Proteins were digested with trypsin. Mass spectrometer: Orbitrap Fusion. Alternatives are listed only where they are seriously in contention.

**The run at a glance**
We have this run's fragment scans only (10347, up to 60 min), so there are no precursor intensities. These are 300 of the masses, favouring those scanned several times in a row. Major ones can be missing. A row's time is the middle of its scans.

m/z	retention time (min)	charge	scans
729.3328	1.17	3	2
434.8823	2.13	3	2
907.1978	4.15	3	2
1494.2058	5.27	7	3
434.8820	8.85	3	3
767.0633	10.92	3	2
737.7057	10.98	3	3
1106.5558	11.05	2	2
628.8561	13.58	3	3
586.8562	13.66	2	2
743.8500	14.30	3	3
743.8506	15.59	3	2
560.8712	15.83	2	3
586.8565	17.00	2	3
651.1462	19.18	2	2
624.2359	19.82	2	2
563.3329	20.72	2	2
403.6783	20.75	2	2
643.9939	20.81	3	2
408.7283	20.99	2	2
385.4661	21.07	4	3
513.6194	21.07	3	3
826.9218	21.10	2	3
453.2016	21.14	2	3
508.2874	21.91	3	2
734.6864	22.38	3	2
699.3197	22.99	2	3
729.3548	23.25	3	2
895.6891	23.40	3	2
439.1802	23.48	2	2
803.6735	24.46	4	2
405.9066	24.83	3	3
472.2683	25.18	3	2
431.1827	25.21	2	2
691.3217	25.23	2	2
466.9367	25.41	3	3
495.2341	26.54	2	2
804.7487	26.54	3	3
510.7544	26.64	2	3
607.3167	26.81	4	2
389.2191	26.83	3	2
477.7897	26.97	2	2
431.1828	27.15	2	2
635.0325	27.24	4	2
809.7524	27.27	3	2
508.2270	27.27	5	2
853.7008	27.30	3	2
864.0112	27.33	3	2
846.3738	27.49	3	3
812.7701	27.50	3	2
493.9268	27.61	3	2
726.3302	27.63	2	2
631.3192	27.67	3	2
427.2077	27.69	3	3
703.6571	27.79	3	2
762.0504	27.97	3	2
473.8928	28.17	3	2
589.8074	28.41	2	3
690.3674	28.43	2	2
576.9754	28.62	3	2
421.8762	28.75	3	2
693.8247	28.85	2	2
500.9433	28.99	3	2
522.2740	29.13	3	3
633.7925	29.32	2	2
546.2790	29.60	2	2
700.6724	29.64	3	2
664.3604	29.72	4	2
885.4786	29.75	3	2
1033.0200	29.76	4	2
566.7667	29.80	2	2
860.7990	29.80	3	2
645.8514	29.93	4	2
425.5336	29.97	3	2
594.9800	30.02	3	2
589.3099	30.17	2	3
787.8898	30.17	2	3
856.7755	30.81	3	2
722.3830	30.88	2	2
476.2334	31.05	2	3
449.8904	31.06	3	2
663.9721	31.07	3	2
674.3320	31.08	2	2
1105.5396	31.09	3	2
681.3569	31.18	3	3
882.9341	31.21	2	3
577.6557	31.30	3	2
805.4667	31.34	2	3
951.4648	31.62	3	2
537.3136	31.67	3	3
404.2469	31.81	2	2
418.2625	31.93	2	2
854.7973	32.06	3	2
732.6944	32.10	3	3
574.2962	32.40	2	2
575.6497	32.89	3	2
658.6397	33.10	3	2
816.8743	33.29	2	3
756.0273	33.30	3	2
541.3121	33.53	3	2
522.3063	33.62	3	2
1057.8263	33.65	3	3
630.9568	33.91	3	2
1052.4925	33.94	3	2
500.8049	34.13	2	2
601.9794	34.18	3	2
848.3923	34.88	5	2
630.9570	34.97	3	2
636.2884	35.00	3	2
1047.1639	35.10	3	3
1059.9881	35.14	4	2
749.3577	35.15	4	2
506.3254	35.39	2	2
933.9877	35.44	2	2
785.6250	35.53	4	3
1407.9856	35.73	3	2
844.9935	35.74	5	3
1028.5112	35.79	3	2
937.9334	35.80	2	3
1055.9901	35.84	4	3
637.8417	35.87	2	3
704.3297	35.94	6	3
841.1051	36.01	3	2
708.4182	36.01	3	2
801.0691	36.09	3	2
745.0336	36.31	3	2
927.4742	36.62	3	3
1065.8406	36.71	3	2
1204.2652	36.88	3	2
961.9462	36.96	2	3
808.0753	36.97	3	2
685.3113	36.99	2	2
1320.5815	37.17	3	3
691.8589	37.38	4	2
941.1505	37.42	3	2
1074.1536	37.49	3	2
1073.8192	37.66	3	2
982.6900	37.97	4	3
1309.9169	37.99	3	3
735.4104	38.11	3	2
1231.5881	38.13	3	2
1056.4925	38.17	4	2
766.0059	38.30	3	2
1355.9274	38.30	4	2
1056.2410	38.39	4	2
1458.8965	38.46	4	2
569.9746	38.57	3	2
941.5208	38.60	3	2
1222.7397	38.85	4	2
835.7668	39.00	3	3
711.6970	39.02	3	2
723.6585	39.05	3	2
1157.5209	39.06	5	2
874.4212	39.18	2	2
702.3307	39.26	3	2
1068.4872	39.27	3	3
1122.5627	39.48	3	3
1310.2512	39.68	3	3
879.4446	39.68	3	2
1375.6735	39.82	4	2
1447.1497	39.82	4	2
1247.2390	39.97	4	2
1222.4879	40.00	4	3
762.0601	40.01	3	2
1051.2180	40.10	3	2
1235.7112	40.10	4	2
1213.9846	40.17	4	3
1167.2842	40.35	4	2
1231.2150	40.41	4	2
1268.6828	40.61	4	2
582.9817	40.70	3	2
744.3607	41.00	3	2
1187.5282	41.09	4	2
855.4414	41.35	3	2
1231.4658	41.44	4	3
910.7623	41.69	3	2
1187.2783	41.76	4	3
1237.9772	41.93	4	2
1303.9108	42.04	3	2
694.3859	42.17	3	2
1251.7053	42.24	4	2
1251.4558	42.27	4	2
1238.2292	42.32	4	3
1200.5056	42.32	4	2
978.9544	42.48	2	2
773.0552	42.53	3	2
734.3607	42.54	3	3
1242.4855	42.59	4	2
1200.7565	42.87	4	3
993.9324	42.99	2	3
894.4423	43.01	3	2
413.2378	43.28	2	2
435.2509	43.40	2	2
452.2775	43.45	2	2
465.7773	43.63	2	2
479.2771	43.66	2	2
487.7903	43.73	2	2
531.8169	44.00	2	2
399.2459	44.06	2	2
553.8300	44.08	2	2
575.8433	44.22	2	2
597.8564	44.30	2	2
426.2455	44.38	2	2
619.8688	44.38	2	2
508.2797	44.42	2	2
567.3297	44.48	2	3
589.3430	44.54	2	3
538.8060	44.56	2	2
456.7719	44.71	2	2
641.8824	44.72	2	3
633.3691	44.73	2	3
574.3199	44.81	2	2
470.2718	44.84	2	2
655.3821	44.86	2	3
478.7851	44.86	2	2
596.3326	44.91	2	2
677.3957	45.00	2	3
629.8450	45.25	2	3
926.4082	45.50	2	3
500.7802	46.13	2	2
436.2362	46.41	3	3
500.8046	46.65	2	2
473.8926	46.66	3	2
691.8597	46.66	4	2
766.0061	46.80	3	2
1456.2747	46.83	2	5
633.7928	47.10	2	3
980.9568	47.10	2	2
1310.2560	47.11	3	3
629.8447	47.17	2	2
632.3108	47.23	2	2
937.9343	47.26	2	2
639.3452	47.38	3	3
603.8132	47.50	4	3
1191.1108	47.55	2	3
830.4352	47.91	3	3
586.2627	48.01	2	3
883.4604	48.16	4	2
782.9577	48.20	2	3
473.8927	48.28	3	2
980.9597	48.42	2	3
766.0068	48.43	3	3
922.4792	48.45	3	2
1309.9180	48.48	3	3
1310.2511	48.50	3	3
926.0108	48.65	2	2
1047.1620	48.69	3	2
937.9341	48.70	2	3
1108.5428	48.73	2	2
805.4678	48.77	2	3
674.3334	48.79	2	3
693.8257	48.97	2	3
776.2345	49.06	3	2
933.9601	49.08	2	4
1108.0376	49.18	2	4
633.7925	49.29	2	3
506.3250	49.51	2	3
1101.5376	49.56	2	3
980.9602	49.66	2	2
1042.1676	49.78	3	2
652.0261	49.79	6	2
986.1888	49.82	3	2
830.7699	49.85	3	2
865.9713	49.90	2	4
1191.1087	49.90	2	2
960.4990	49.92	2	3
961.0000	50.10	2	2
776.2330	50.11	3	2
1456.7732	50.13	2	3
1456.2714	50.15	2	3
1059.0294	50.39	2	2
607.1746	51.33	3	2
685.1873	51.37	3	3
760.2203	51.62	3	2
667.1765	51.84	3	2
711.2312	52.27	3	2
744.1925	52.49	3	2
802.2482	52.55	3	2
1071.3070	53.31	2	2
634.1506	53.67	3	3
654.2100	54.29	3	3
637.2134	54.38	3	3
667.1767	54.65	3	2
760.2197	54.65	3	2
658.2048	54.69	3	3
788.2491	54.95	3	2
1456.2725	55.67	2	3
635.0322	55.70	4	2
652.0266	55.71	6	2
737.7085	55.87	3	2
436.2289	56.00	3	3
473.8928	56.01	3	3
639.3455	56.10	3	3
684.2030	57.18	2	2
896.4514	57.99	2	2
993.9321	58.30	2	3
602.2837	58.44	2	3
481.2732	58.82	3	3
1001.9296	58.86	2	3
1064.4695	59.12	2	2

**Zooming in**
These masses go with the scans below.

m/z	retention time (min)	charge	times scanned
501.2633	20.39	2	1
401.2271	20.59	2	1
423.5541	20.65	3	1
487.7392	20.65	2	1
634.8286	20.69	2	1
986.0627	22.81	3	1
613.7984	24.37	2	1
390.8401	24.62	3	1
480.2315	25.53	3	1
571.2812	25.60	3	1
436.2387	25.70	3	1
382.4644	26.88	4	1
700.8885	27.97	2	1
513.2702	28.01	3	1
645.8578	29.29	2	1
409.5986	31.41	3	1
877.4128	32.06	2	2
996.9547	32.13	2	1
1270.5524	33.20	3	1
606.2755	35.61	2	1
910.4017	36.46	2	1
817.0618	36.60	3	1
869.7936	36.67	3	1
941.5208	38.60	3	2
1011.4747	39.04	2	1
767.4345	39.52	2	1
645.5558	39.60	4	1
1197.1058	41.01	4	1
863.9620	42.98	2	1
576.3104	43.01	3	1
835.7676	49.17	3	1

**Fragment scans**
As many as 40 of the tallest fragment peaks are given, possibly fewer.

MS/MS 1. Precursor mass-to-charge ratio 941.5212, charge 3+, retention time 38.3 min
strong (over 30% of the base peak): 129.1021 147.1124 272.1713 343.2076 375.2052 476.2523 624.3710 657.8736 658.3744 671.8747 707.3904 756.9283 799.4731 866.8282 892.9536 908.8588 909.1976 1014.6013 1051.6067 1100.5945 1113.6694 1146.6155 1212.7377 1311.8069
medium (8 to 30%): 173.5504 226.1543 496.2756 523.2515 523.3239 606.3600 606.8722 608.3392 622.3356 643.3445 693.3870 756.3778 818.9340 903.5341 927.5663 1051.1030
Top hit: KPPSITPPTSAS[Phospho]PVAVVVSKPILTPMK - 65%; alternatively KPPSITPPTS[Phospho]ASPVAVVVSKPILTPMK - 25%
Too few site-determining ions to place the modification firmly.
Annotated peaks for the leading candidate: 799.4731 (y7); 375.2052 (y3); 1113.6694 (y10); 909.1976 (p-H3PO4^3+ isotope); 624.3710 (b6); 1212.7377 (y11); 1014.6013 (y9); 756.9283 (b16-H3PO4^2+); 129.1021 (y1-H2O); 707.3904 (b15-H3PO4^2+); 1146.6155 (b12-H3PO4); 671.8747 (b14-H3PO4^2+); 908.8588 (p-H3PO4^3+); 1051.6067 (y21-H3PO4^2+ isotope); 476.2523 (y4); 1311.8069 (y12); 147.1124 (y1); 606.8722 (y11^2+); 226.1543 (b2); 927.5663 (y8); 1051.1030 (y21-H3PO4^2+); 606.3600 (b6-H2O); 496.2756 (int. PPSIT); 622.3356 (b13-H3PO4^2+); 523.3239 (b5); 756.3778 (b15^2+); 903.5341 (y18-H3PO4^2+)

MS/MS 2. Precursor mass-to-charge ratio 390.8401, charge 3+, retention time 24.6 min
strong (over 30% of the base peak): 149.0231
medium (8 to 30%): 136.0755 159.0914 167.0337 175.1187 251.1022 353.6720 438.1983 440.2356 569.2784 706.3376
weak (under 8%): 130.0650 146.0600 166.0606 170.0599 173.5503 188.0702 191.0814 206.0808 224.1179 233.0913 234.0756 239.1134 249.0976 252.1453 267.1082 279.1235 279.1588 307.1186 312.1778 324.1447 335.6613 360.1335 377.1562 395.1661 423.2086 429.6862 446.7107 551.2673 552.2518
Top hit: DYWHEQHR - 99%
Annotated peaks: 251.1022 (a2); 569.2784 (y4); 353.6720 (y5^2+); 136.0755 (imm. Y); 175.1187 (y1); 159.0914 (imm. W); 706.3376 (y5); 440.2356 (y3); 438.1983 (y6-NH3^2+); 324.1447 (int. WH); 312.1778 (y2); 267.1082 (int. HE); 446.7107 (y6^2+); 239.1134 (int. HE-CO); 377.1562 (int. HEQ-H2O); 249.0976 (int. HE-H2O); 552.2518 (y4-NH3); 395.1661 (int. HEQ); 551.2673 (y4-H2O); 423.2086 (y3-NH3)

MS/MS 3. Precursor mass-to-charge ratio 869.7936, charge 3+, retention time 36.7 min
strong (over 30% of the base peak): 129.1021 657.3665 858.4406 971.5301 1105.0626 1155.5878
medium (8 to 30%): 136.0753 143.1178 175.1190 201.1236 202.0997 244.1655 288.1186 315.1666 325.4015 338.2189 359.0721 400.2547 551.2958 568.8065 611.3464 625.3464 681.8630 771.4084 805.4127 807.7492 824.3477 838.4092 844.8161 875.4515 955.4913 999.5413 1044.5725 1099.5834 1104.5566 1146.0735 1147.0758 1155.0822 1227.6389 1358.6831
Top hit: GLKTGEITAQHLMQQLSNPGLQSR - 99%
Annotated peaks: 858.4406 (y8); 657.3665 (y6); 971.5301 (y9); 1155.5878 (y21^2+ isotope); 771.4084 (y7); 1358.6831 (y12); 1227.6389 (y11); 568.8065 (b11^2+); 1099.5834 (y10); 400.2547 (b4); 1155.0822 (y21^2+); 175.1190 (y1); 681.8630 (b13-H2O^2+); 999.5413 (b10); 143.1178 (a2); 1146.0735 (y21-H2O^2+); 201.1236 (int. LS); 1104.5566 (y20^2+); 315.1666 (int. LSN); 288.1186 (int. TGE); 625.3464 (b12^2+)

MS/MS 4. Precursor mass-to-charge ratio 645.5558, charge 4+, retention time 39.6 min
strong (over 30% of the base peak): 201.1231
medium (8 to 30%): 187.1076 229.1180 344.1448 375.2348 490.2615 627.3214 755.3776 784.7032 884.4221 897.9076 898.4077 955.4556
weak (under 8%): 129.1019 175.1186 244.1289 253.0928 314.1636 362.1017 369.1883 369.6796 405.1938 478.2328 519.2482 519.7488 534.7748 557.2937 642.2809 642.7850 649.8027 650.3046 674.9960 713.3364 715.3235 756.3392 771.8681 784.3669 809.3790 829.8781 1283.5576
Top hit: DIDVDKVHDIMDDIAEQHDISR - 99%
Annotated peaks: 201.1231 (a2); 627.3214 (y5); 229.1180 (b2); 955.4556 (y8); 884.4221 (y7); 344.1448 (b3); 755.3776 (y6); 490.2615 (y4); 898.4077 (y15^2+ isotope); 375.2348 (y3); 897.9076 (y15^2+); 478.2328 (y8^2+); 784.3669 (y20^3+); 314.1636 (y5^2+); 715.3235 (y12^2+); 369.6796 (y6-NH3^2+); 253.0928 (int. HD); 756.3392 (b13^2+); 362.1017 (int. MDD); 369.1883 (y6-H2O^2+); 244.1289 (int. DK); 650.3046 (y11^2+ isotope); 519.2482 (b9^2+); 771.8681 (y13^2+); 175.1186 (y1); 649.8027 (y11^2+); 534.7748 (y9^2+)

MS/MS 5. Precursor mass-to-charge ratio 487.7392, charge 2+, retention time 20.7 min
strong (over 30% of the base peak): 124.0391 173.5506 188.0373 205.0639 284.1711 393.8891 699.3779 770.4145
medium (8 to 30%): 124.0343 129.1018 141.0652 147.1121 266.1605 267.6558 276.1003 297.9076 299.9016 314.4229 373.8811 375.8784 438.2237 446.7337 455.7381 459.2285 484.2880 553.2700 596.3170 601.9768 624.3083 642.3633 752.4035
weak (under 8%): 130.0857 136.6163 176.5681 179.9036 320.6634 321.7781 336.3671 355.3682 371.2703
Top hit: GM[Oxidation]AGGTSLHK - 99%
Annotated peaks: 770.4145 (y8); 699.3779 (y7); 205.0639 (b2); 284.1711 (y2); 129.1018 (y1-H2O); 455.7381 (p-CH4SO^2+); 266.1605 (y2-H2O); 276.1003 (b3); 147.1121 (y1); 141.0652 (b2-CH4SO); 752.4035 (y8-H2O); 484.2880 (y4); 459.2285 (y9^2+); 130.0857 (y1-NH3)

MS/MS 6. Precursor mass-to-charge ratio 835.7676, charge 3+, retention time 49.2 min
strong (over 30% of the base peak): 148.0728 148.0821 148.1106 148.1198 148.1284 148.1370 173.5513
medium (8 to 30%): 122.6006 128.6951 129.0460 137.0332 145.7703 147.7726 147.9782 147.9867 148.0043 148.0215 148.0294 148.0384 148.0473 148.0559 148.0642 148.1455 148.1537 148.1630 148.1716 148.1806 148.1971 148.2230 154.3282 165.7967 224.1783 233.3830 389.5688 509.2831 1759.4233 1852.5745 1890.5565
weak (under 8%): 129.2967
Top hit: no reliable match

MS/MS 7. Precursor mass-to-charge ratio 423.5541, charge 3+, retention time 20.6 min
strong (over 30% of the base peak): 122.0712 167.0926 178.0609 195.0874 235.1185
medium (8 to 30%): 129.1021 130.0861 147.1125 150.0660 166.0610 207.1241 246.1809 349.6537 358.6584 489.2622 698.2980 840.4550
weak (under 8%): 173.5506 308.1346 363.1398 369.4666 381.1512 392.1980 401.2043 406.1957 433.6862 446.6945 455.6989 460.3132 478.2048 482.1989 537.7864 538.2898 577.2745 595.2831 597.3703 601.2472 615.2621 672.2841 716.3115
Top hit: GHPHNEHTLVK - 99%
Annotated peaks: 195.0874 (b2); 167.0926 (a2); 235.1185 (int. HP); 147.1125 (y1); 129.1021 (y1-H2O); 130.0861 (y1-NH3); 246.1809 (y2); 840.4550 (y7); 489.2622 (y8^2+); 207.1241 (int. HP-CO); 615.2621 (int. PHNEH); 460.3132 (y4); 446.6945 (b8-H2O^2+); 716.3115 (int. PHNEHT); 597.3703 (y5); 482.1989 (int. NEHT); 672.2841 (b6); 478.2048 (int. PHNE); 381.1512 (int. HNE); 537.7864 (y9^2+); 363.1398 (int. HNE-H2O); 455.6989 (b8^2+)

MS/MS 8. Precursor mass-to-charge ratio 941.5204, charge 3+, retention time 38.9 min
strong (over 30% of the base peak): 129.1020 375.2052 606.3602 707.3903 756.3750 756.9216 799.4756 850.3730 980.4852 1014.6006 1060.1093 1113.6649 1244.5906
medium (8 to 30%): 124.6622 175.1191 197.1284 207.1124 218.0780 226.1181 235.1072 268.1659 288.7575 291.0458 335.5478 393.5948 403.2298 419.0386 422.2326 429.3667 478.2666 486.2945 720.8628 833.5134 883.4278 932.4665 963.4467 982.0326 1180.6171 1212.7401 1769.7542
Top hit: KPPSIT[Phospho]PPTSASPVAVVVSKPILTPMK - 55%; alternatively KPPS[Phospho]ITPPTSASPVAVVVSKPILTPMK - 30%
Too few site-determining ions to place the modification firmly.
Annotated peaks for the leading candidate: 1060.1093 (y21^2+); 799.4756 (y7); 606.3602 (b6-H3PO4); 1014.6006 (y9); 375.2052 (y3); 756.9216 (b16-H3PO4^2+); 1113.6649 (y10); 1244.5906 (b12); 707.3903 (b15-H3PO4^2+); 756.3750 (b15^2+); 129.1020 (y1-H2O); 1212.7401 (y11); 720.8628 (b14^2+); 833.5134 (y16^2+); 268.1659 (int. PVA); 197.1284 (int. PV)

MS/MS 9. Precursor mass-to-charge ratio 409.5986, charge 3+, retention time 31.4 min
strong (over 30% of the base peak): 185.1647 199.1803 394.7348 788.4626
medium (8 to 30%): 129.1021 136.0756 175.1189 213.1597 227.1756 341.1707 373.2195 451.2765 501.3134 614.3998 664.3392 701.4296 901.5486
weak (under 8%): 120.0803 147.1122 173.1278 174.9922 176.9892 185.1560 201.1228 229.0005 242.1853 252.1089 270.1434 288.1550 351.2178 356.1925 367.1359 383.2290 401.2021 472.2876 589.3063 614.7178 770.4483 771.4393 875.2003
Top hit: IVIISSIKPTR - 99%
Annotated peaks: 788.4626 (y7); 185.1647 (a2); 394.7348 (y7^2+); 199.1803 (int. II-CO); 373.2195 (y3); 501.3134 (y4); 901.5486 (y8); 213.1597 (b2); 701.4296 (y6); 451.2765 (y8^2+); 175.1189 (y1); 227.1756 (int. II); 614.3998 (y5); 771.4393 (y7-NH3); 201.1228 (int. IS); 351.2178 (y6^2+); 173.1278 (int. IS-CO); 270.1434 (int. ISS-H2O); 356.1925 (y3-NH3); 770.4483 (y7-H2O); 288.1550 (int. ISS); 242.1853 (int. IK)

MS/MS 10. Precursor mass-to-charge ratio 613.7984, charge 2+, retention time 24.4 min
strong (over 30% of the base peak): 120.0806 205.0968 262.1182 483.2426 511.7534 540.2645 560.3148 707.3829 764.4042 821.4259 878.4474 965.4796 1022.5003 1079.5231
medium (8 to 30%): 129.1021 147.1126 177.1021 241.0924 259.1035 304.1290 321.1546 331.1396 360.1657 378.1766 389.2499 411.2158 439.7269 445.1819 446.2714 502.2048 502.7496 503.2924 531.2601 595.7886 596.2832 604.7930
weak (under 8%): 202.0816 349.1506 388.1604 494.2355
Top hit: FGGSGGGFGGGGGKK - 99%
Annotated peaks: 878.4474 (y11); 120.0806 (imm. F); 560.3148 (y7); 821.4259 (y10); 205.0968 (b2); 540.2645 (y14^2+); 1079.5231 (y14); 764.4042 (y9); 511.7534 (y13^2+); 1022.5003 (y13); 262.1182 (b3); 965.4796 (y12); 483.2426 (y12^2+); 707.3829 (y8); 439.7269 (y11^2+); 177.1021 (a2); 503.2924 (y6); 129.1021 (y1-H2O); 604.7930 (p-H2O^2+); 331.1396 (b4-H2O); 531.2601 (y14-H2O^2+); 147.1126 (y1); 445.1819 (b6-H2O); 446.2714 (y5); 502.7496 (y13-H2O^2+); 411.2158 (y10^2+); 502.2048 (b7-H2O); 259.1035 (int. GGSG); 321.1546 (a4); 389.2499 (y4); 388.1604 (b5-H2O); 349.1506 (b4); 202.0816 (int. GGS)

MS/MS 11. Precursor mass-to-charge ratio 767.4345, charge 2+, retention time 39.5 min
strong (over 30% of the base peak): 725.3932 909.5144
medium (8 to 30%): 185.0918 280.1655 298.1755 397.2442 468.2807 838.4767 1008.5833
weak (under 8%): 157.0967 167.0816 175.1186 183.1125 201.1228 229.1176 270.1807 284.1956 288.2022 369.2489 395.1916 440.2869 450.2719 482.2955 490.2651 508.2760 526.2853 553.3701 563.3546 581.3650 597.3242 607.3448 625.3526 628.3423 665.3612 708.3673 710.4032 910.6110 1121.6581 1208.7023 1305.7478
Top hit: EVPSLVALPPNELR - 99%
Annotated peaks: 725.3932 (y6); 909.5144 (y8); 1008.5833 (y9); 838.4767 (y7); 298.1755 (a3); 468.2807 (int. PSLVA); 397.2442 (int. VPSL); 185.0918 (int. PS); 201.1228 (a2); 167.0816 (int. PS-H2O); 708.3673 (y6-NH3); 581.3650 (int. PSLVAL); 1305.7478 (y12); 508.2760 (b5-H2O); 526.2853 (b5); 628.3423 (y5); 1208.7023 (y11); 1121.6581 (y10); 288.2022 (y2); 284.1956 (int. LVA); 175.1186 (y1); 157.0967 (int. PS-CO); 229.1176 (b2); 607.3448 (b6-H2O); 625.3526 (b6); 395.1916 (b4-H2O)

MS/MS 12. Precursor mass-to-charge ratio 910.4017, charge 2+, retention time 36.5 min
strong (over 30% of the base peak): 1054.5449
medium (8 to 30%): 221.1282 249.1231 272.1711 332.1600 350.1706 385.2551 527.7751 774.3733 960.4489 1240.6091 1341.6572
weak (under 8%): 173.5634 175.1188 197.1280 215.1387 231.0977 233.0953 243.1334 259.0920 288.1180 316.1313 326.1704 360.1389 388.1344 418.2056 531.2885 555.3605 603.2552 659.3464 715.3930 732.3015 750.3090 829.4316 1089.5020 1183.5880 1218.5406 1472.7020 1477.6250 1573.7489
Top hit: Q[Deamidated]LTEEEEWDQLNER - 90%
Annotated peaks: 774.3733 (y6); 960.4489 (y7); 175.1188 (y1); 659.3464 (y5); 215.1387 (a2); 418.2056 (y3); 1089.5020 (y8); 1218.5406 (y9); 326.1704 (b3-H2O); 243.1334 (b2); 531.2885 (y4)

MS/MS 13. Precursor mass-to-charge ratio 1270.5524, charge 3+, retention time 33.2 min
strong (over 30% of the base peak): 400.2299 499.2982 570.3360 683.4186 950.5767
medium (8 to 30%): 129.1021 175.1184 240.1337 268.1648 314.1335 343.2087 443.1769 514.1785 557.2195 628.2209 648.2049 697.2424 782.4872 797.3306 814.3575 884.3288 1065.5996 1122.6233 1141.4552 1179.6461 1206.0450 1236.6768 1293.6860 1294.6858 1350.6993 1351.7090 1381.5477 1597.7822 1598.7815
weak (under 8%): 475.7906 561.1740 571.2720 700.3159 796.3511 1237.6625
Top hit: EKPTDENPDDGSNPDGEDNSVSC[Carbamidomethyl]GGGGD[Carbamidomethyl]PAVLAVGPAR - 55%; alternatively EKPTDENPDDGSNPDGE[Carbamidomethyl]DNSVSC[Carbamidomethyl]GGGGDPAVLAVGPAR - 5%
Too few site-determining ions to place the modification firmly.
Annotated peaks for the leading candidate: 950.5767 (y10); 400.2299 (y4); 683.4186 (y7); 570.3360 (y6); 499.2982 (y5); 1351.7090 (y15 isotope); 240.1337 (b2-H2O); 1350.6993 (y15); 1598.7815 (y17 isotope); 557.2195 (int. PTDEN); 343.2087 (y3); 782.4872 (y8); 1179.6461 (y12); 1122.6233 (y11); 1597.7822 (y17); 1236.6768 (y13); 175.1184 (y1); 443.1769 (int. PTDE); 1141.4552 (b10); 814.3575 (b7); 1381.5477 (b13-H2O); 628.2209 (int. PDGEDN); 514.1785 (int. PDGED); 1206.0450 (y25^2+); 314.1335 (int. PTD); 1294.6858 (y14 isotope); 1293.6860 (y14); 797.3306 (b7-NH3); 268.1648 (int. PAV); 571.2720 (b5); 796.3511 (b7-H2O); 475.7906 (y10^2+); 700.3159 (b6)

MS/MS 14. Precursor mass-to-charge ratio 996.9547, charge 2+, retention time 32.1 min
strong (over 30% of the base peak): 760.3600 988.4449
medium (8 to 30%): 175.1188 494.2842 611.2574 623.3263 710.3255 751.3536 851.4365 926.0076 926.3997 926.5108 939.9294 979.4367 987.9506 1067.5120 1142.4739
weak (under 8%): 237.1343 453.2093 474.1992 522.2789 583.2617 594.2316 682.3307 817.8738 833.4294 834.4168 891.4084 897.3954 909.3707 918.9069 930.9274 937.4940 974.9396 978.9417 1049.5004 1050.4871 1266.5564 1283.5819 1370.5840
Top hit: NPFDHVTDTDIDEYRR - 99%
Annotated peaks: 760.3600 (y12^2+); 988.4449 (p-NH3^2+); 987.9506 (p-H2O^2+); 623.3263 (y4); 175.1188 (y1); 1067.5120 (y8); 851.4365 (y6); 926.3997 (b8); 710.3255 (b6); 611.2574 (b5); 1142.4739 (b10); 494.2842 (y3); 751.3536 (y12-H2O^2+); 939.9294 (y15^2+); 891.4084 (y14^2+); 682.3307 (a6); 817.8738 (y13^2+); 1266.5564 (y10-NH3); 1049.5004 (y8-H2O); 909.3707 (b8-NH3); 1370.5840 (b12); 833.4294 (y6-H2O); 237.1343 (int. HV); 1050.4871 (y8-NH3); 930.9274 (y15-H2O^2+); 1283.5819 (y10); 453.2093 (int. DHVT); 474.1992 (b4); 834.4168 (y6-NH3); 583.2617 (y9-NH3^2+); 594.2316 (b5-NH3)

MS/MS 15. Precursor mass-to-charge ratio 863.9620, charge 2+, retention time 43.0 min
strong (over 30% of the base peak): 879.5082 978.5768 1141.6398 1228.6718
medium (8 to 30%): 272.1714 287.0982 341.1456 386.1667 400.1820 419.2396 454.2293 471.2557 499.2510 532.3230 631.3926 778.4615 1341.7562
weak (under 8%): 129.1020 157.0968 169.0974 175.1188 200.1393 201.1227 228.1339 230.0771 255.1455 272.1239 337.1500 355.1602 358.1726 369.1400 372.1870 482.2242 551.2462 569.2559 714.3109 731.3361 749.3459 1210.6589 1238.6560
Top hit: VGDNISYVTFVLFPR - 99%
Annotated peaks: 1228.6718 (y10); 879.5082 (y7); 978.5768 (y8); 1141.6398 (y9); 386.1667 (b4); 272.1714 (y2); 778.4615 (y6); 471.2557 (a5); 419.2396 (y3); 532.3230 (y4); 287.0982 (int. GDN); 631.3926 (y5); 499.2510 (b5); 400.1820 (int. GDNI); 1341.7562 (y11); 230.0771 (int. DN); 482.2242 (b5-NH3); 200.1393 (int. NI-CO); 272.1239 (b3); 369.1400 (b4-NH3); 255.1455 (y2-NH3); 175.1188 (y1); 569.2559 (b6-NH3); 1210.6589 (y10-H2O); 358.1726 (a4); 228.1339 (int. NI); 731.3361 (b7-H2O); 749.3459 (b7); 201.1227 (int. IS); 129.1020 (a2); 157.0968 (b2)

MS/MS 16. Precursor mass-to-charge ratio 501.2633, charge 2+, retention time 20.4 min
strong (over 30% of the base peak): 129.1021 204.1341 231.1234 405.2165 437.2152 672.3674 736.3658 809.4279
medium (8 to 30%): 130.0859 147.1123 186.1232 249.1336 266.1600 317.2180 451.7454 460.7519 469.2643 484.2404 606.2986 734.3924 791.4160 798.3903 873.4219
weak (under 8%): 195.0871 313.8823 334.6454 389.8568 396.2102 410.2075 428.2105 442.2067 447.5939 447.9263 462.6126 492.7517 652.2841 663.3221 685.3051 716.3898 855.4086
Top hit: KHGM[Oxidation]QSLGK - 99%
Annotated peaks: 405.2165 (y8-CH4SO^2+); 437.2152 (y8^2+); 736.3658 (y7); 129.1021 (y1-H2O); 672.3674 (y7-CH4SO); 204.1341 (y2); 809.4279 (y8-CH4SO); 469.2643 (p-CH4SO^2+); 873.4219 (y8); 147.1123 (y1); 266.1600 (b2); 130.0859 (y1-NH3); 186.1232 (y2-H2O); 317.2180 (y3); 798.3903 (b7); 791.4160 (b8-CH4SO); 734.3924 (b7-CH4SO); 249.1336 (b2-NH3); 428.2105 (b8^2+); 195.0871 (int. HG); 492.7517 (p-NH3^2+); 334.6454 (b6-NH3^2+); 855.4086 (b8); 685.3051 (b6)

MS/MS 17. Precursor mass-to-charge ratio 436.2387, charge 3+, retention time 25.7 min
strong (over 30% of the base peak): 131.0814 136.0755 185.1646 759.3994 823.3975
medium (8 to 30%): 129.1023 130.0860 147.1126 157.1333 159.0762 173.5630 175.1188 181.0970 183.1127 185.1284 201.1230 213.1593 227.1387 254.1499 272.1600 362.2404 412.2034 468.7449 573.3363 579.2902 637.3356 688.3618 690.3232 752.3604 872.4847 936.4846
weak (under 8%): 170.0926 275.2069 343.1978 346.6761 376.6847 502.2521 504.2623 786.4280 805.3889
Top hit: VISALADM[Oxidation]QSKK - 99%
Annotated peaks: 185.1646 (a2); 823.3975 (y7); 759.3994 (y7-CH4SO); 131.0814 (int. SA-CO); 159.0762 (int. SA); 688.3618 (y6-CH4SO); 752.3604 (y6); 201.1230 (int. IS); 157.1333 (int. AL-CO); 129.1023 (y1-H2O); 272.1600 (int. ISA); 213.1593 (b2); 936.4846 (y8); 872.4847 (y8-CH4SO); 468.7449 (y8^2+); 147.1126 (y1); 185.1284 (int. AL); 362.2404 (y3); 130.0860 (y1-NH3); 573.3363 (y5-CH4SO); 637.3356 (y5); 254.1499 (int. ISA-H2O); 412.2034 (y7^2+); 183.1127 (int. IS-H2O); 275.2069 (y2); 805.3889 (y7-H2O); 504.2623 (y9^2+); 376.6847 (y6^2+); 343.1978 (int. SALA)

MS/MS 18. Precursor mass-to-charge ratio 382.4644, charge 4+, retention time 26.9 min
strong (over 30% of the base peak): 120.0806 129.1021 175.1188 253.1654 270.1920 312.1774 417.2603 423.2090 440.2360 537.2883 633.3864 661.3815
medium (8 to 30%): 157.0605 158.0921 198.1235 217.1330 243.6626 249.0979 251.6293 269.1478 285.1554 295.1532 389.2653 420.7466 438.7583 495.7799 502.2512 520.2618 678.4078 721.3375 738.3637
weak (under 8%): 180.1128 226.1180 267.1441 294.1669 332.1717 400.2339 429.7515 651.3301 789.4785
Top hit: LRFPFKSNPQHR - 99%
Annotated peaks: 417.2603 (b3); 312.1774 (y2); 270.1920 (b2); 253.1654 (b2-NH3); 175.1188 (y1); 633.3864 (a5); 537.2883 (y4); 423.2090 (y3-NH3); 661.3815 (b5); 120.0806 (imm. F); 440.2360 (y3); 389.2653 (a3); 269.1478 (y4^2+); 738.3637 (y6); 520.2618 (y4-NH3); 721.3375 (y6-NH3); 198.1235 (int. PQ-CO); 438.7583 (b7^2+); 158.0921 (y1-NH3); 295.1532 (y2-NH3); 495.7799 (b8^2+); 294.1669 (y2-H2O); 651.3301 (y5); 226.1180 (int. PQ); 429.7515 (b7-H2O^2+); 789.4785 (b6); 400.2339 (b3-NH3)

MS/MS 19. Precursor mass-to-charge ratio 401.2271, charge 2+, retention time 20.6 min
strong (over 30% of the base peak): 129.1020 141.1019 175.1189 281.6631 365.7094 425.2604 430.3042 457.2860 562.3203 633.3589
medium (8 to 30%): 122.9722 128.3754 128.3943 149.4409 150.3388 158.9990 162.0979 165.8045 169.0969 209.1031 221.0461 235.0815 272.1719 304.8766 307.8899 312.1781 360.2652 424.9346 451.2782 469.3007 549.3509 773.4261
Top hit: APAHLHR - 99%
Annotated peaks: 175.1189 (y1); 281.6631 (y4^2+); 633.3589 (y5); 562.3203 (y4); 425.2604 (y3); 365.7094 (y6^2+); 141.1019 (a2); 312.1781 (y2); 169.0969 (b2); 209.1031 (int. AH)

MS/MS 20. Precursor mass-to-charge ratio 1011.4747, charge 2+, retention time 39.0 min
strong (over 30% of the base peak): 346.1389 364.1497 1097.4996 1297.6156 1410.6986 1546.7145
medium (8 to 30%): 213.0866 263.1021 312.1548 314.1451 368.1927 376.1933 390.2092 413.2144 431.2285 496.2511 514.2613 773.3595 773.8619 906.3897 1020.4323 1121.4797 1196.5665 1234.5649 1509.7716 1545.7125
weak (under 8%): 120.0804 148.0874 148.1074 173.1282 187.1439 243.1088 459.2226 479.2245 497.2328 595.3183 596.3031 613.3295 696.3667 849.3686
Top hit: FDTIPDVLTNGGGETEGGSR - 90%
Annotated peaks: 346.1389 (b3-H2O); 364.1497 (b3); 1546.7145 (y16 isotope); 263.1021 (b2); 312.1548 (int. PDV); 1121.4797 (y12); 1545.7125 (y16); 1234.5649 (y13); 906.3897 (y10); 1020.4323 (y11); 773.8619 (y16^2+ isotope); 773.3595 (y16^2+); 376.1933 (y4); 459.2226 (b4-H2O); 849.3686 (y9); 120.0804 (imm. F)
Probably mixed in: TVQNAVITVPAYFNDSQR [z=2] - 390.2092 (y3); 514.2613 (b5); 613.3295 (b6); 1097.4996 (y9); 1196.5665 (y10); 1297.6156 (y11); 1410.6986 (y12); 1509.7716 (y13)

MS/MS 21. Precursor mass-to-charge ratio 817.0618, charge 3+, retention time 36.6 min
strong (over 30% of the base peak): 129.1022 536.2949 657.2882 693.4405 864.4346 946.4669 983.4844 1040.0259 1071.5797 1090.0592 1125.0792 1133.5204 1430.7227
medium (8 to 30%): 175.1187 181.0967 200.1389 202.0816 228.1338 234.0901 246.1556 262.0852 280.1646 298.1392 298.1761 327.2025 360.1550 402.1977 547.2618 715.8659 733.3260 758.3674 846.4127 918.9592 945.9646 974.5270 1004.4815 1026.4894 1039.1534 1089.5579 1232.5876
Top hit: C[Carbamidomethyl]TPTVYPAEPFDPAADAETLRK - 90%
Annotated peaks: 1071.5797 (y10); 864.4346 (y16^2+); 129.1022 (y1-H2O); 1430.7227 (y13); 536.2949 (y10^2+); 657.2882 (int. PAEPFD); 946.4669 (y17^2+ isotope); 298.1392 (int. PAE); 715.8659 (y13^2+); 234.0901 (a2); 280.1646 (int. PTV-H2O); 945.9646 (y17^2+); 298.1761 (int. PTV); 200.1389 (y3-NH3^2+); 262.0852 (b2); 974.5270 (y9); 360.1550 (int. PFD)

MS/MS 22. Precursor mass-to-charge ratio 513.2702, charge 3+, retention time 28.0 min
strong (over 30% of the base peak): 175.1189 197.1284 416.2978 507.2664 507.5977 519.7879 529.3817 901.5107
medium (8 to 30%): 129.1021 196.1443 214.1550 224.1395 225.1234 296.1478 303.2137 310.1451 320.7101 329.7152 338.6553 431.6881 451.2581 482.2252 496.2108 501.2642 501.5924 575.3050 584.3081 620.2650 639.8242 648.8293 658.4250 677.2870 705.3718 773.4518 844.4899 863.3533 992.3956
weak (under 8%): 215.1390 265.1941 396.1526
Top hit: QLEEHGADELLKR - 99%
Annotated peaks: 507.5977 (p-NH3^3+); 507.2664 (p-H2O^3+); 416.2978 (y3); 519.7879 (y9^2+); 901.5107 (y8); 175.1189 (y1); 529.3817 (y4); 773.4518 (y6); 303.2137 (y2); 992.3956 (b9-NH3); 658.4250 (y5); 451.2581 (y8^2+); 338.6553 (b6-H2O^2+); 863.3533 (b8-NH3); 320.7101 (y5-H2O^2+); 310.1451 (b5-H2O^2+); 648.8293 (y11^2+); 639.8242 (y11-H2O^2+); 705.3718 (y12^2+); 431.6881 (b8-H2O^2+); 214.1550 (a2); 844.4899 (y7); 482.2252 (b4-H2O); 329.7152 (y5^2+); 496.2108 (b9-H2O^2+); 575.3050 (y10-H2O^2+); 584.3081 (y10^2+); 224.1395 (b2-H2O); 620.2650 (b5-NH3); 677.2870 (b6-NH3); 225.1234 (b2-NH3); 265.1941 (y4^2+); 396.1526 (int. EEH)

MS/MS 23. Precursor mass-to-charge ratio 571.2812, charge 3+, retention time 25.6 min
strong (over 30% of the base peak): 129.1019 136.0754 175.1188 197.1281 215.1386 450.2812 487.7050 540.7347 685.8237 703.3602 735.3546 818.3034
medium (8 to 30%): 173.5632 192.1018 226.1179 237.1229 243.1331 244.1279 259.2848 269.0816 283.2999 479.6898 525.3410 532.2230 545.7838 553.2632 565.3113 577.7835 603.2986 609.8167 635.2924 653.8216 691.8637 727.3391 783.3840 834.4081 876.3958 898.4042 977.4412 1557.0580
Top hit: EIVTDKQDAM[Oxidation]DFRK - 99%
Annotated peaks: 215.1386 (a2); 685.8237 (y11^2+); 450.2812 (y3); 129.1019 (y1-H2O); 735.3546 (y12^2+); 703.3602 (y12-CH4SO^2+); 243.1331 (b2); 653.8216 (y11-CH4SO^2+); 577.7835 (y9^2+); 603.2986 (y10-CH4SO^2+); 565.3113 (y4); 834.4081 (y7-CH4SO); 898.4042 (y7); 545.7838 (y9-CH4SO^2+); 783.3840 (y6); 635.2924 (y10^2+)

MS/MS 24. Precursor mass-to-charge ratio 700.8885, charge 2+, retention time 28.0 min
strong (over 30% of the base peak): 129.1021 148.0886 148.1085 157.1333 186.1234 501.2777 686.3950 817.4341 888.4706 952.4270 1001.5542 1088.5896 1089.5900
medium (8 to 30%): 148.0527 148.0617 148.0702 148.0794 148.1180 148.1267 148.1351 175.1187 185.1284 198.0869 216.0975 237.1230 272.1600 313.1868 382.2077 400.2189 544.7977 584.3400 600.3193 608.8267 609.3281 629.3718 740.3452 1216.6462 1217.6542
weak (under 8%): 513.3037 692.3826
Top hit: ALQSLAMGKPTQR - 99%
Annotated peaks: 888.4706 (y8); 817.4341 (y7); 686.3950 (y6); 501.2777 (y4); 1089.5900 (y10 isotope); 1088.5896 (y10); 186.1234 (int. GK); 157.1333 (a2); 1001.5542 (y9); 382.2077 (b4-H2O); 400.2189 (b4); 600.3193 (y11-NH3^2+); 185.1284 (b2); 313.1868 (b3); 584.3400 (b6); 175.1187 (y1); 629.3718 (y5); 216.0975 (int. QS); 272.1600 (int. SLA); 608.8267 (y11^2+); 544.7977 (y10^2+); 1217.6542 (y11 isotope); 198.0869 (int. QS-H2O); 1216.6462 (y11); 513.3037 (b5)

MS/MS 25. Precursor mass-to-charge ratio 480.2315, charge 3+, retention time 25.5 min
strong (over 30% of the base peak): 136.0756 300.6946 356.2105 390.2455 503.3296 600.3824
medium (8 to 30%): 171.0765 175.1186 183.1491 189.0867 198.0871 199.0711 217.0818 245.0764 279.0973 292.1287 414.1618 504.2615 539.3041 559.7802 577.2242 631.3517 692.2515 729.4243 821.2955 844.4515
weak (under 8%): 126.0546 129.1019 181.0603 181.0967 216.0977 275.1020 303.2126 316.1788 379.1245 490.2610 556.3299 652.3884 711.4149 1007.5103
Top hit: QSSEYDEPLSKR - 99%
Annotated peaks: 600.3824 (y5); 300.6946 (y5^2+); 390.2455 (y3); 136.0756 (imm. Y); 356.2105 (y6-H2O^2+); 503.3296 (y4); 692.2515 (b6-H2O); 175.1186 (y1); 729.4243 (y6); 217.0818 (int. SE); 844.4515 (y7); 504.2615 (y8^2+); 199.0711 (b2-NH3); 821.2955 (b7-H2O); 414.1618 (b4-H2O); 245.0764 (int. DE); 279.0973 (int. YD); 577.2242 (b5-H2O); 198.0871 (b2-H2O); 189.0867 (int. SE-CO); 559.7802 (y9-H2O^2+); 216.0977 (b2); 1007.5103 (y8); 711.4149 (y6-H2O); 303.2126 (y2)

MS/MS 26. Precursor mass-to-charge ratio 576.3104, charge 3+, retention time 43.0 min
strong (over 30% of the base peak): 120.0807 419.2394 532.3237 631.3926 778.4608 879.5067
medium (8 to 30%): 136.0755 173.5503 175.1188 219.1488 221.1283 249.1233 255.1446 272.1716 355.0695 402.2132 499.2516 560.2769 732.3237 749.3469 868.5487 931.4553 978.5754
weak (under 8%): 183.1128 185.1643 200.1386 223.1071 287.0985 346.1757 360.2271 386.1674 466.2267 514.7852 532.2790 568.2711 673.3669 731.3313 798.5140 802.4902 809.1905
The same neutral mass as scan 15, in a different charge state and at about the same time. The peaks in common include scan 15's y1, y2, y3, y4, y5, y6, y7 and y8.
Top hit: VGDNISYVTFVLFPR - 99%
Annotated peaks: 532.3237 (y4); 120.0807 (imm. F); 631.3926 (y5); 419.2394 (y3); 879.5067 (y7); 778.4608 (y6); 272.1716 (y2); 255.1446 (y2-NH3); 931.4553 (b9-H2O); 749.3469 (b7); 136.0755 (imm. Y); 221.1283 (int. TF-CO); 175.1188 (y1); 249.1233 (int. TF); 402.2132 (y3-NH3); 499.2516 (b5); 732.3237 (b7-NH3); 978.5754 (y8); 568.2711 (b6-H2O); 386.1674 (b4); 287.0985 (int. GDN); 731.3313 (b7-H2O); 360.2271 (int. FVL)

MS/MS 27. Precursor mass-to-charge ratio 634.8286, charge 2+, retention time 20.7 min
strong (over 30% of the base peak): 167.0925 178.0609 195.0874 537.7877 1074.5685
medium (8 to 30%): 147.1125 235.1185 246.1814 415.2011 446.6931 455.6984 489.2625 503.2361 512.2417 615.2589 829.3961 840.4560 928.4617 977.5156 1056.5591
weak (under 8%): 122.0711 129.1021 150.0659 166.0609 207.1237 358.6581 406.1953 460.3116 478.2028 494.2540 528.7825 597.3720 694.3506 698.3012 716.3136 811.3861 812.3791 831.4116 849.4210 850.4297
The same neutral mass as scan 7, at another charge and at about the same time. The peaks in common include scan 7's b8^2+, y1, y2, y4, y5, y7, y8^2+ and y9^2+.
Top hit: GHPHNEHTLVK - 99%
Annotated peaks: 195.0874 (b2); 1074.5685 (y9); 537.7877 (y9^2+); 167.0925 (a2); 489.2625 (y8^2+); 840.4560 (y7); 235.1185 (int. HP); 446.6931 (b8-H2O^2+); 455.6984 (b8^2+); 503.2361 (b9-H2O^2+); 147.1125 (y1); 977.5156 (y8); 1056.5591 (y9-H2O); 615.2589 (int. PHNEH); 512.2417 (b9^2+); 246.1814 (y2); 716.3136 (int. PHNEHT); 129.1021 (y1-H2O); 597.3720 (y5); 207.1237 (int. HP-CO); 528.7825 (y9-H2O^2+); 460.3116 (y4); 478.2028 (int. PHNE)

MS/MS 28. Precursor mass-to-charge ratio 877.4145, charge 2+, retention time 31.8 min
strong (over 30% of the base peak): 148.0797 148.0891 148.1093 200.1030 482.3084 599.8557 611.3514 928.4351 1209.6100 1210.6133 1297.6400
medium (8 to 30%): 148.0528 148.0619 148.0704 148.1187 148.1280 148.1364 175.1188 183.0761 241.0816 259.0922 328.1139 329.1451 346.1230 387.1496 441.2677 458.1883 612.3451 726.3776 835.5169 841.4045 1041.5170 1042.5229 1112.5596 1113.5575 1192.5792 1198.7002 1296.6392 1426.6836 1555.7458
Top hit: AQEESPAISDDEPPIR - 99%
Annotated peaks: 1210.6133 (y11 isotope); 1209.6100 (y11); 482.3084 (y4); 928.4351 (y8); 200.1030 (b2); 611.3514 (y5); 1297.6400 (y12 isotope); 329.1451 (b3); 1296.6392 (y12); 1042.5229 (y9 isotope); 1041.5170 (y9); 726.3776 (y6); 183.0761 (b2-NH3); 328.1139 (int. EES-H2O); 241.0816 (int. EE-H2O); 346.1230 (int. EES); 175.1188 (y1); 841.4045 (y7); 1113.5575 (y10 isotope); 259.0922 (int. EE); 458.1883 (b4); 1112.5596 (y10); 387.1496 (int. QEE); 1192.5792 (y11-NH3)

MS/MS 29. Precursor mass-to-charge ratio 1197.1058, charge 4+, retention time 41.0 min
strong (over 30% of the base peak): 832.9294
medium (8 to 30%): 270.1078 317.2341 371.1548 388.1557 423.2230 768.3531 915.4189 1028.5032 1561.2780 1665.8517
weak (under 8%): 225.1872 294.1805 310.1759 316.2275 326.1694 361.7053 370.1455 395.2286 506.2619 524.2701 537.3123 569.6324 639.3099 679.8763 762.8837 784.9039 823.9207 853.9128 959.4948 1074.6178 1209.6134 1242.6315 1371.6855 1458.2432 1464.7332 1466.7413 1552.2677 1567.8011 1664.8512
Top hit: none found

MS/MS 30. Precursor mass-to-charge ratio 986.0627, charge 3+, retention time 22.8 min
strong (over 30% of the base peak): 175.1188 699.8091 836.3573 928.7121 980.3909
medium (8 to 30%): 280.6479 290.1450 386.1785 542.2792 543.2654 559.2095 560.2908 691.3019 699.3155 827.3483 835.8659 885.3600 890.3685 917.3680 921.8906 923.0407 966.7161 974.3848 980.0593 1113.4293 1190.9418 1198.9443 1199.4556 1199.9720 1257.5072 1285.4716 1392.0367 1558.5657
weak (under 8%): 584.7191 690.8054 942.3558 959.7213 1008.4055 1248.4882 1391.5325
Top hit: GDDRDGYYGNGDTGDSHQQNEN[Deamidated]GGRDR - 90%
Annotated peaks: 699.8091 (y12^2+); 928.7121 (y25^3+); 980.3909 (p-NH3^3+); 836.3573 (y15^2+); 175.1188 (y1); 560.2908 (y5); 980.0593 (p-H2O^3+); 1199.4556 (b22^2+ isotope); 1285.4716 (b12); 1392.0367 (b26^2+ isotope); 890.3685 (y24^3+); 559.2095 (b5); 1558.5657 (b15); 542.2792 (y5-H2O); 1198.9443 (b22^2+); 280.6479 (y5^2+); 543.2654 (y5-NH3); 1113.4293 (b10); 386.1785 (int. N[Deamidated]GGR); 691.3019 (y12-NH3^2+); 885.3600 (y16-NH3^2+); 827.3483 (y15-H2O^2+); 290.1450 (y2); 1391.5325 (b26^2+); 1248.4882 (y23-NH3^2+); 690.8054 (y12-H2O^2+); 942.3558 (b8)

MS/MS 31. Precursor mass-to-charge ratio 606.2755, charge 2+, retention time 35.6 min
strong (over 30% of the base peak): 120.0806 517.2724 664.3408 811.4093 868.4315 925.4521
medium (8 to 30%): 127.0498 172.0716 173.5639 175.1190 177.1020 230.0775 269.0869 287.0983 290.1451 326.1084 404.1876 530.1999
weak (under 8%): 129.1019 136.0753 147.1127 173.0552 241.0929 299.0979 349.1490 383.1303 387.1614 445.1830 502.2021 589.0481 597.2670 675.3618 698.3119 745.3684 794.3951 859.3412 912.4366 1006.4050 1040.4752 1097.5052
Top hit: GGGDGGFFLNDR - 99%
Annotated peaks: 664.3408 (y5); 925.4521 (y8); 517.2724 (y4); 120.0806 (imm. F); 868.4315 (y7); 811.4093 (y6); 404.1876 (y3); 175.1190 (y1); 172.0716 (b3); 230.0775 (int. ND); 287.0983 (b4); 290.1451 (y2); 269.0869 (b4-H2O); 530.1999 (b7-H2O); 326.1084 (b5-H2O); 173.0552 (int. GD); 1040.4752 (y9); 383.1303 (b6-H2O); 1097.5052 (y10); 597.2670 (p-H2O^2+); 387.1614 (y3-NH3)

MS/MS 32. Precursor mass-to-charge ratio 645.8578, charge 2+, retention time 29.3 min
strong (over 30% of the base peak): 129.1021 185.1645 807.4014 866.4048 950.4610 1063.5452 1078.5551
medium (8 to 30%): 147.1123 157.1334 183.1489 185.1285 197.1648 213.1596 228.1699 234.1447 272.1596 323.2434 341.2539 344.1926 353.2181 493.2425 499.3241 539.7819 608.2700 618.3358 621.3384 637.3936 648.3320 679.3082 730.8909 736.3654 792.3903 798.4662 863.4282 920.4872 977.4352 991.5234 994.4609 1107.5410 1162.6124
Compared with scan 17, this peptide measures about 15.99 Da lighter. Shared peaks include that scan's b2 and y1. Shifted by that mass: scan 17's y5 to 621.3384, y6 to 736.3654, y7 to 807.4014, y8 to 920.4872.
Top hit: VISALADMQSKK - 99%
Annotated peaks: 129.1021 (y1-H2O); 1078.5551 (y10); 185.1645 (a2); 807.4014 (y7); 213.1596 (b2); 920.4872 (y8); 539.7819 (y10^2+); 621.3384 (y5); 272.1596 (int. ISA); 736.3654 (y6); 991.5234 (y9); 353.2181 (b4-H2O); 147.1123 (y1); 344.1926 (int. QSK)

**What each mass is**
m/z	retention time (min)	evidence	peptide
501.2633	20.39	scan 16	KHGM[Oxidation]QSLGK
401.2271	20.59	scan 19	APAHLHR
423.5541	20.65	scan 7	GHPHNEHTLVK
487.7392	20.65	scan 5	GM[Oxidation]AGGTSLHK
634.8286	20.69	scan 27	GHPHNEHTLVK
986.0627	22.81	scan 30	GDDRDGYYGNGDTGDSHQQNEN[Deamidated]GGRDR
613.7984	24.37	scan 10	FGGSGGGFGGGGGKK
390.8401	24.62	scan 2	DYWHEQHR
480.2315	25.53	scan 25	QSSEYDEPLSKR
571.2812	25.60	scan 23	EIVTDKQDAM[Oxidation]DFRK
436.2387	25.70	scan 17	VISALADM[Oxidation]QSKK
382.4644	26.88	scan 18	LRFPFKSNPQHR
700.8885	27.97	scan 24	ALQSLAMGKPTQR
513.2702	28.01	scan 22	QLEEHGADELLKR
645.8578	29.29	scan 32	VISALADMQSKK
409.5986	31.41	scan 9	IVIISSIKPTR
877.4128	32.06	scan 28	AQEESPAISDDEPPIR
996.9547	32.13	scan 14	NPFDHVTDTDIDEYRR
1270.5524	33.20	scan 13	EKPTDENPDDGSNPDGEDNSVSC[Carbamidomethyl]GGGGD[Carbamidomethyl]PAVLAVGPAR (uncertain)
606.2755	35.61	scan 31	GGGDGGFFLNDR
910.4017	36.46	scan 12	Q[Deamidated]LTEEEEWDQLNER
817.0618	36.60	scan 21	C[Carbamidomethyl]TPTVYPAEPFDPAADAETLRK
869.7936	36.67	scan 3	GLKTGEITAQHLMQQLSNPGLQSR
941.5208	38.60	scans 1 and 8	KPPSITPPTSAS[Phospho]PVAVVVSKPILTPMK (site uncertain)
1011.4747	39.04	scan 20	FDTIPDVLTNGGGETEGGSR
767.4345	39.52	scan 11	EVPSLVALPPNELR
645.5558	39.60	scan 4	DIDVDKVHDIMDDIAEQHDISR
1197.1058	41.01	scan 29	unassigned
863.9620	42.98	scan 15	VGDNISYVTFVLFPR
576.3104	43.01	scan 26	VGDNISYVTFVLFPR
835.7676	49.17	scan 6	unassigned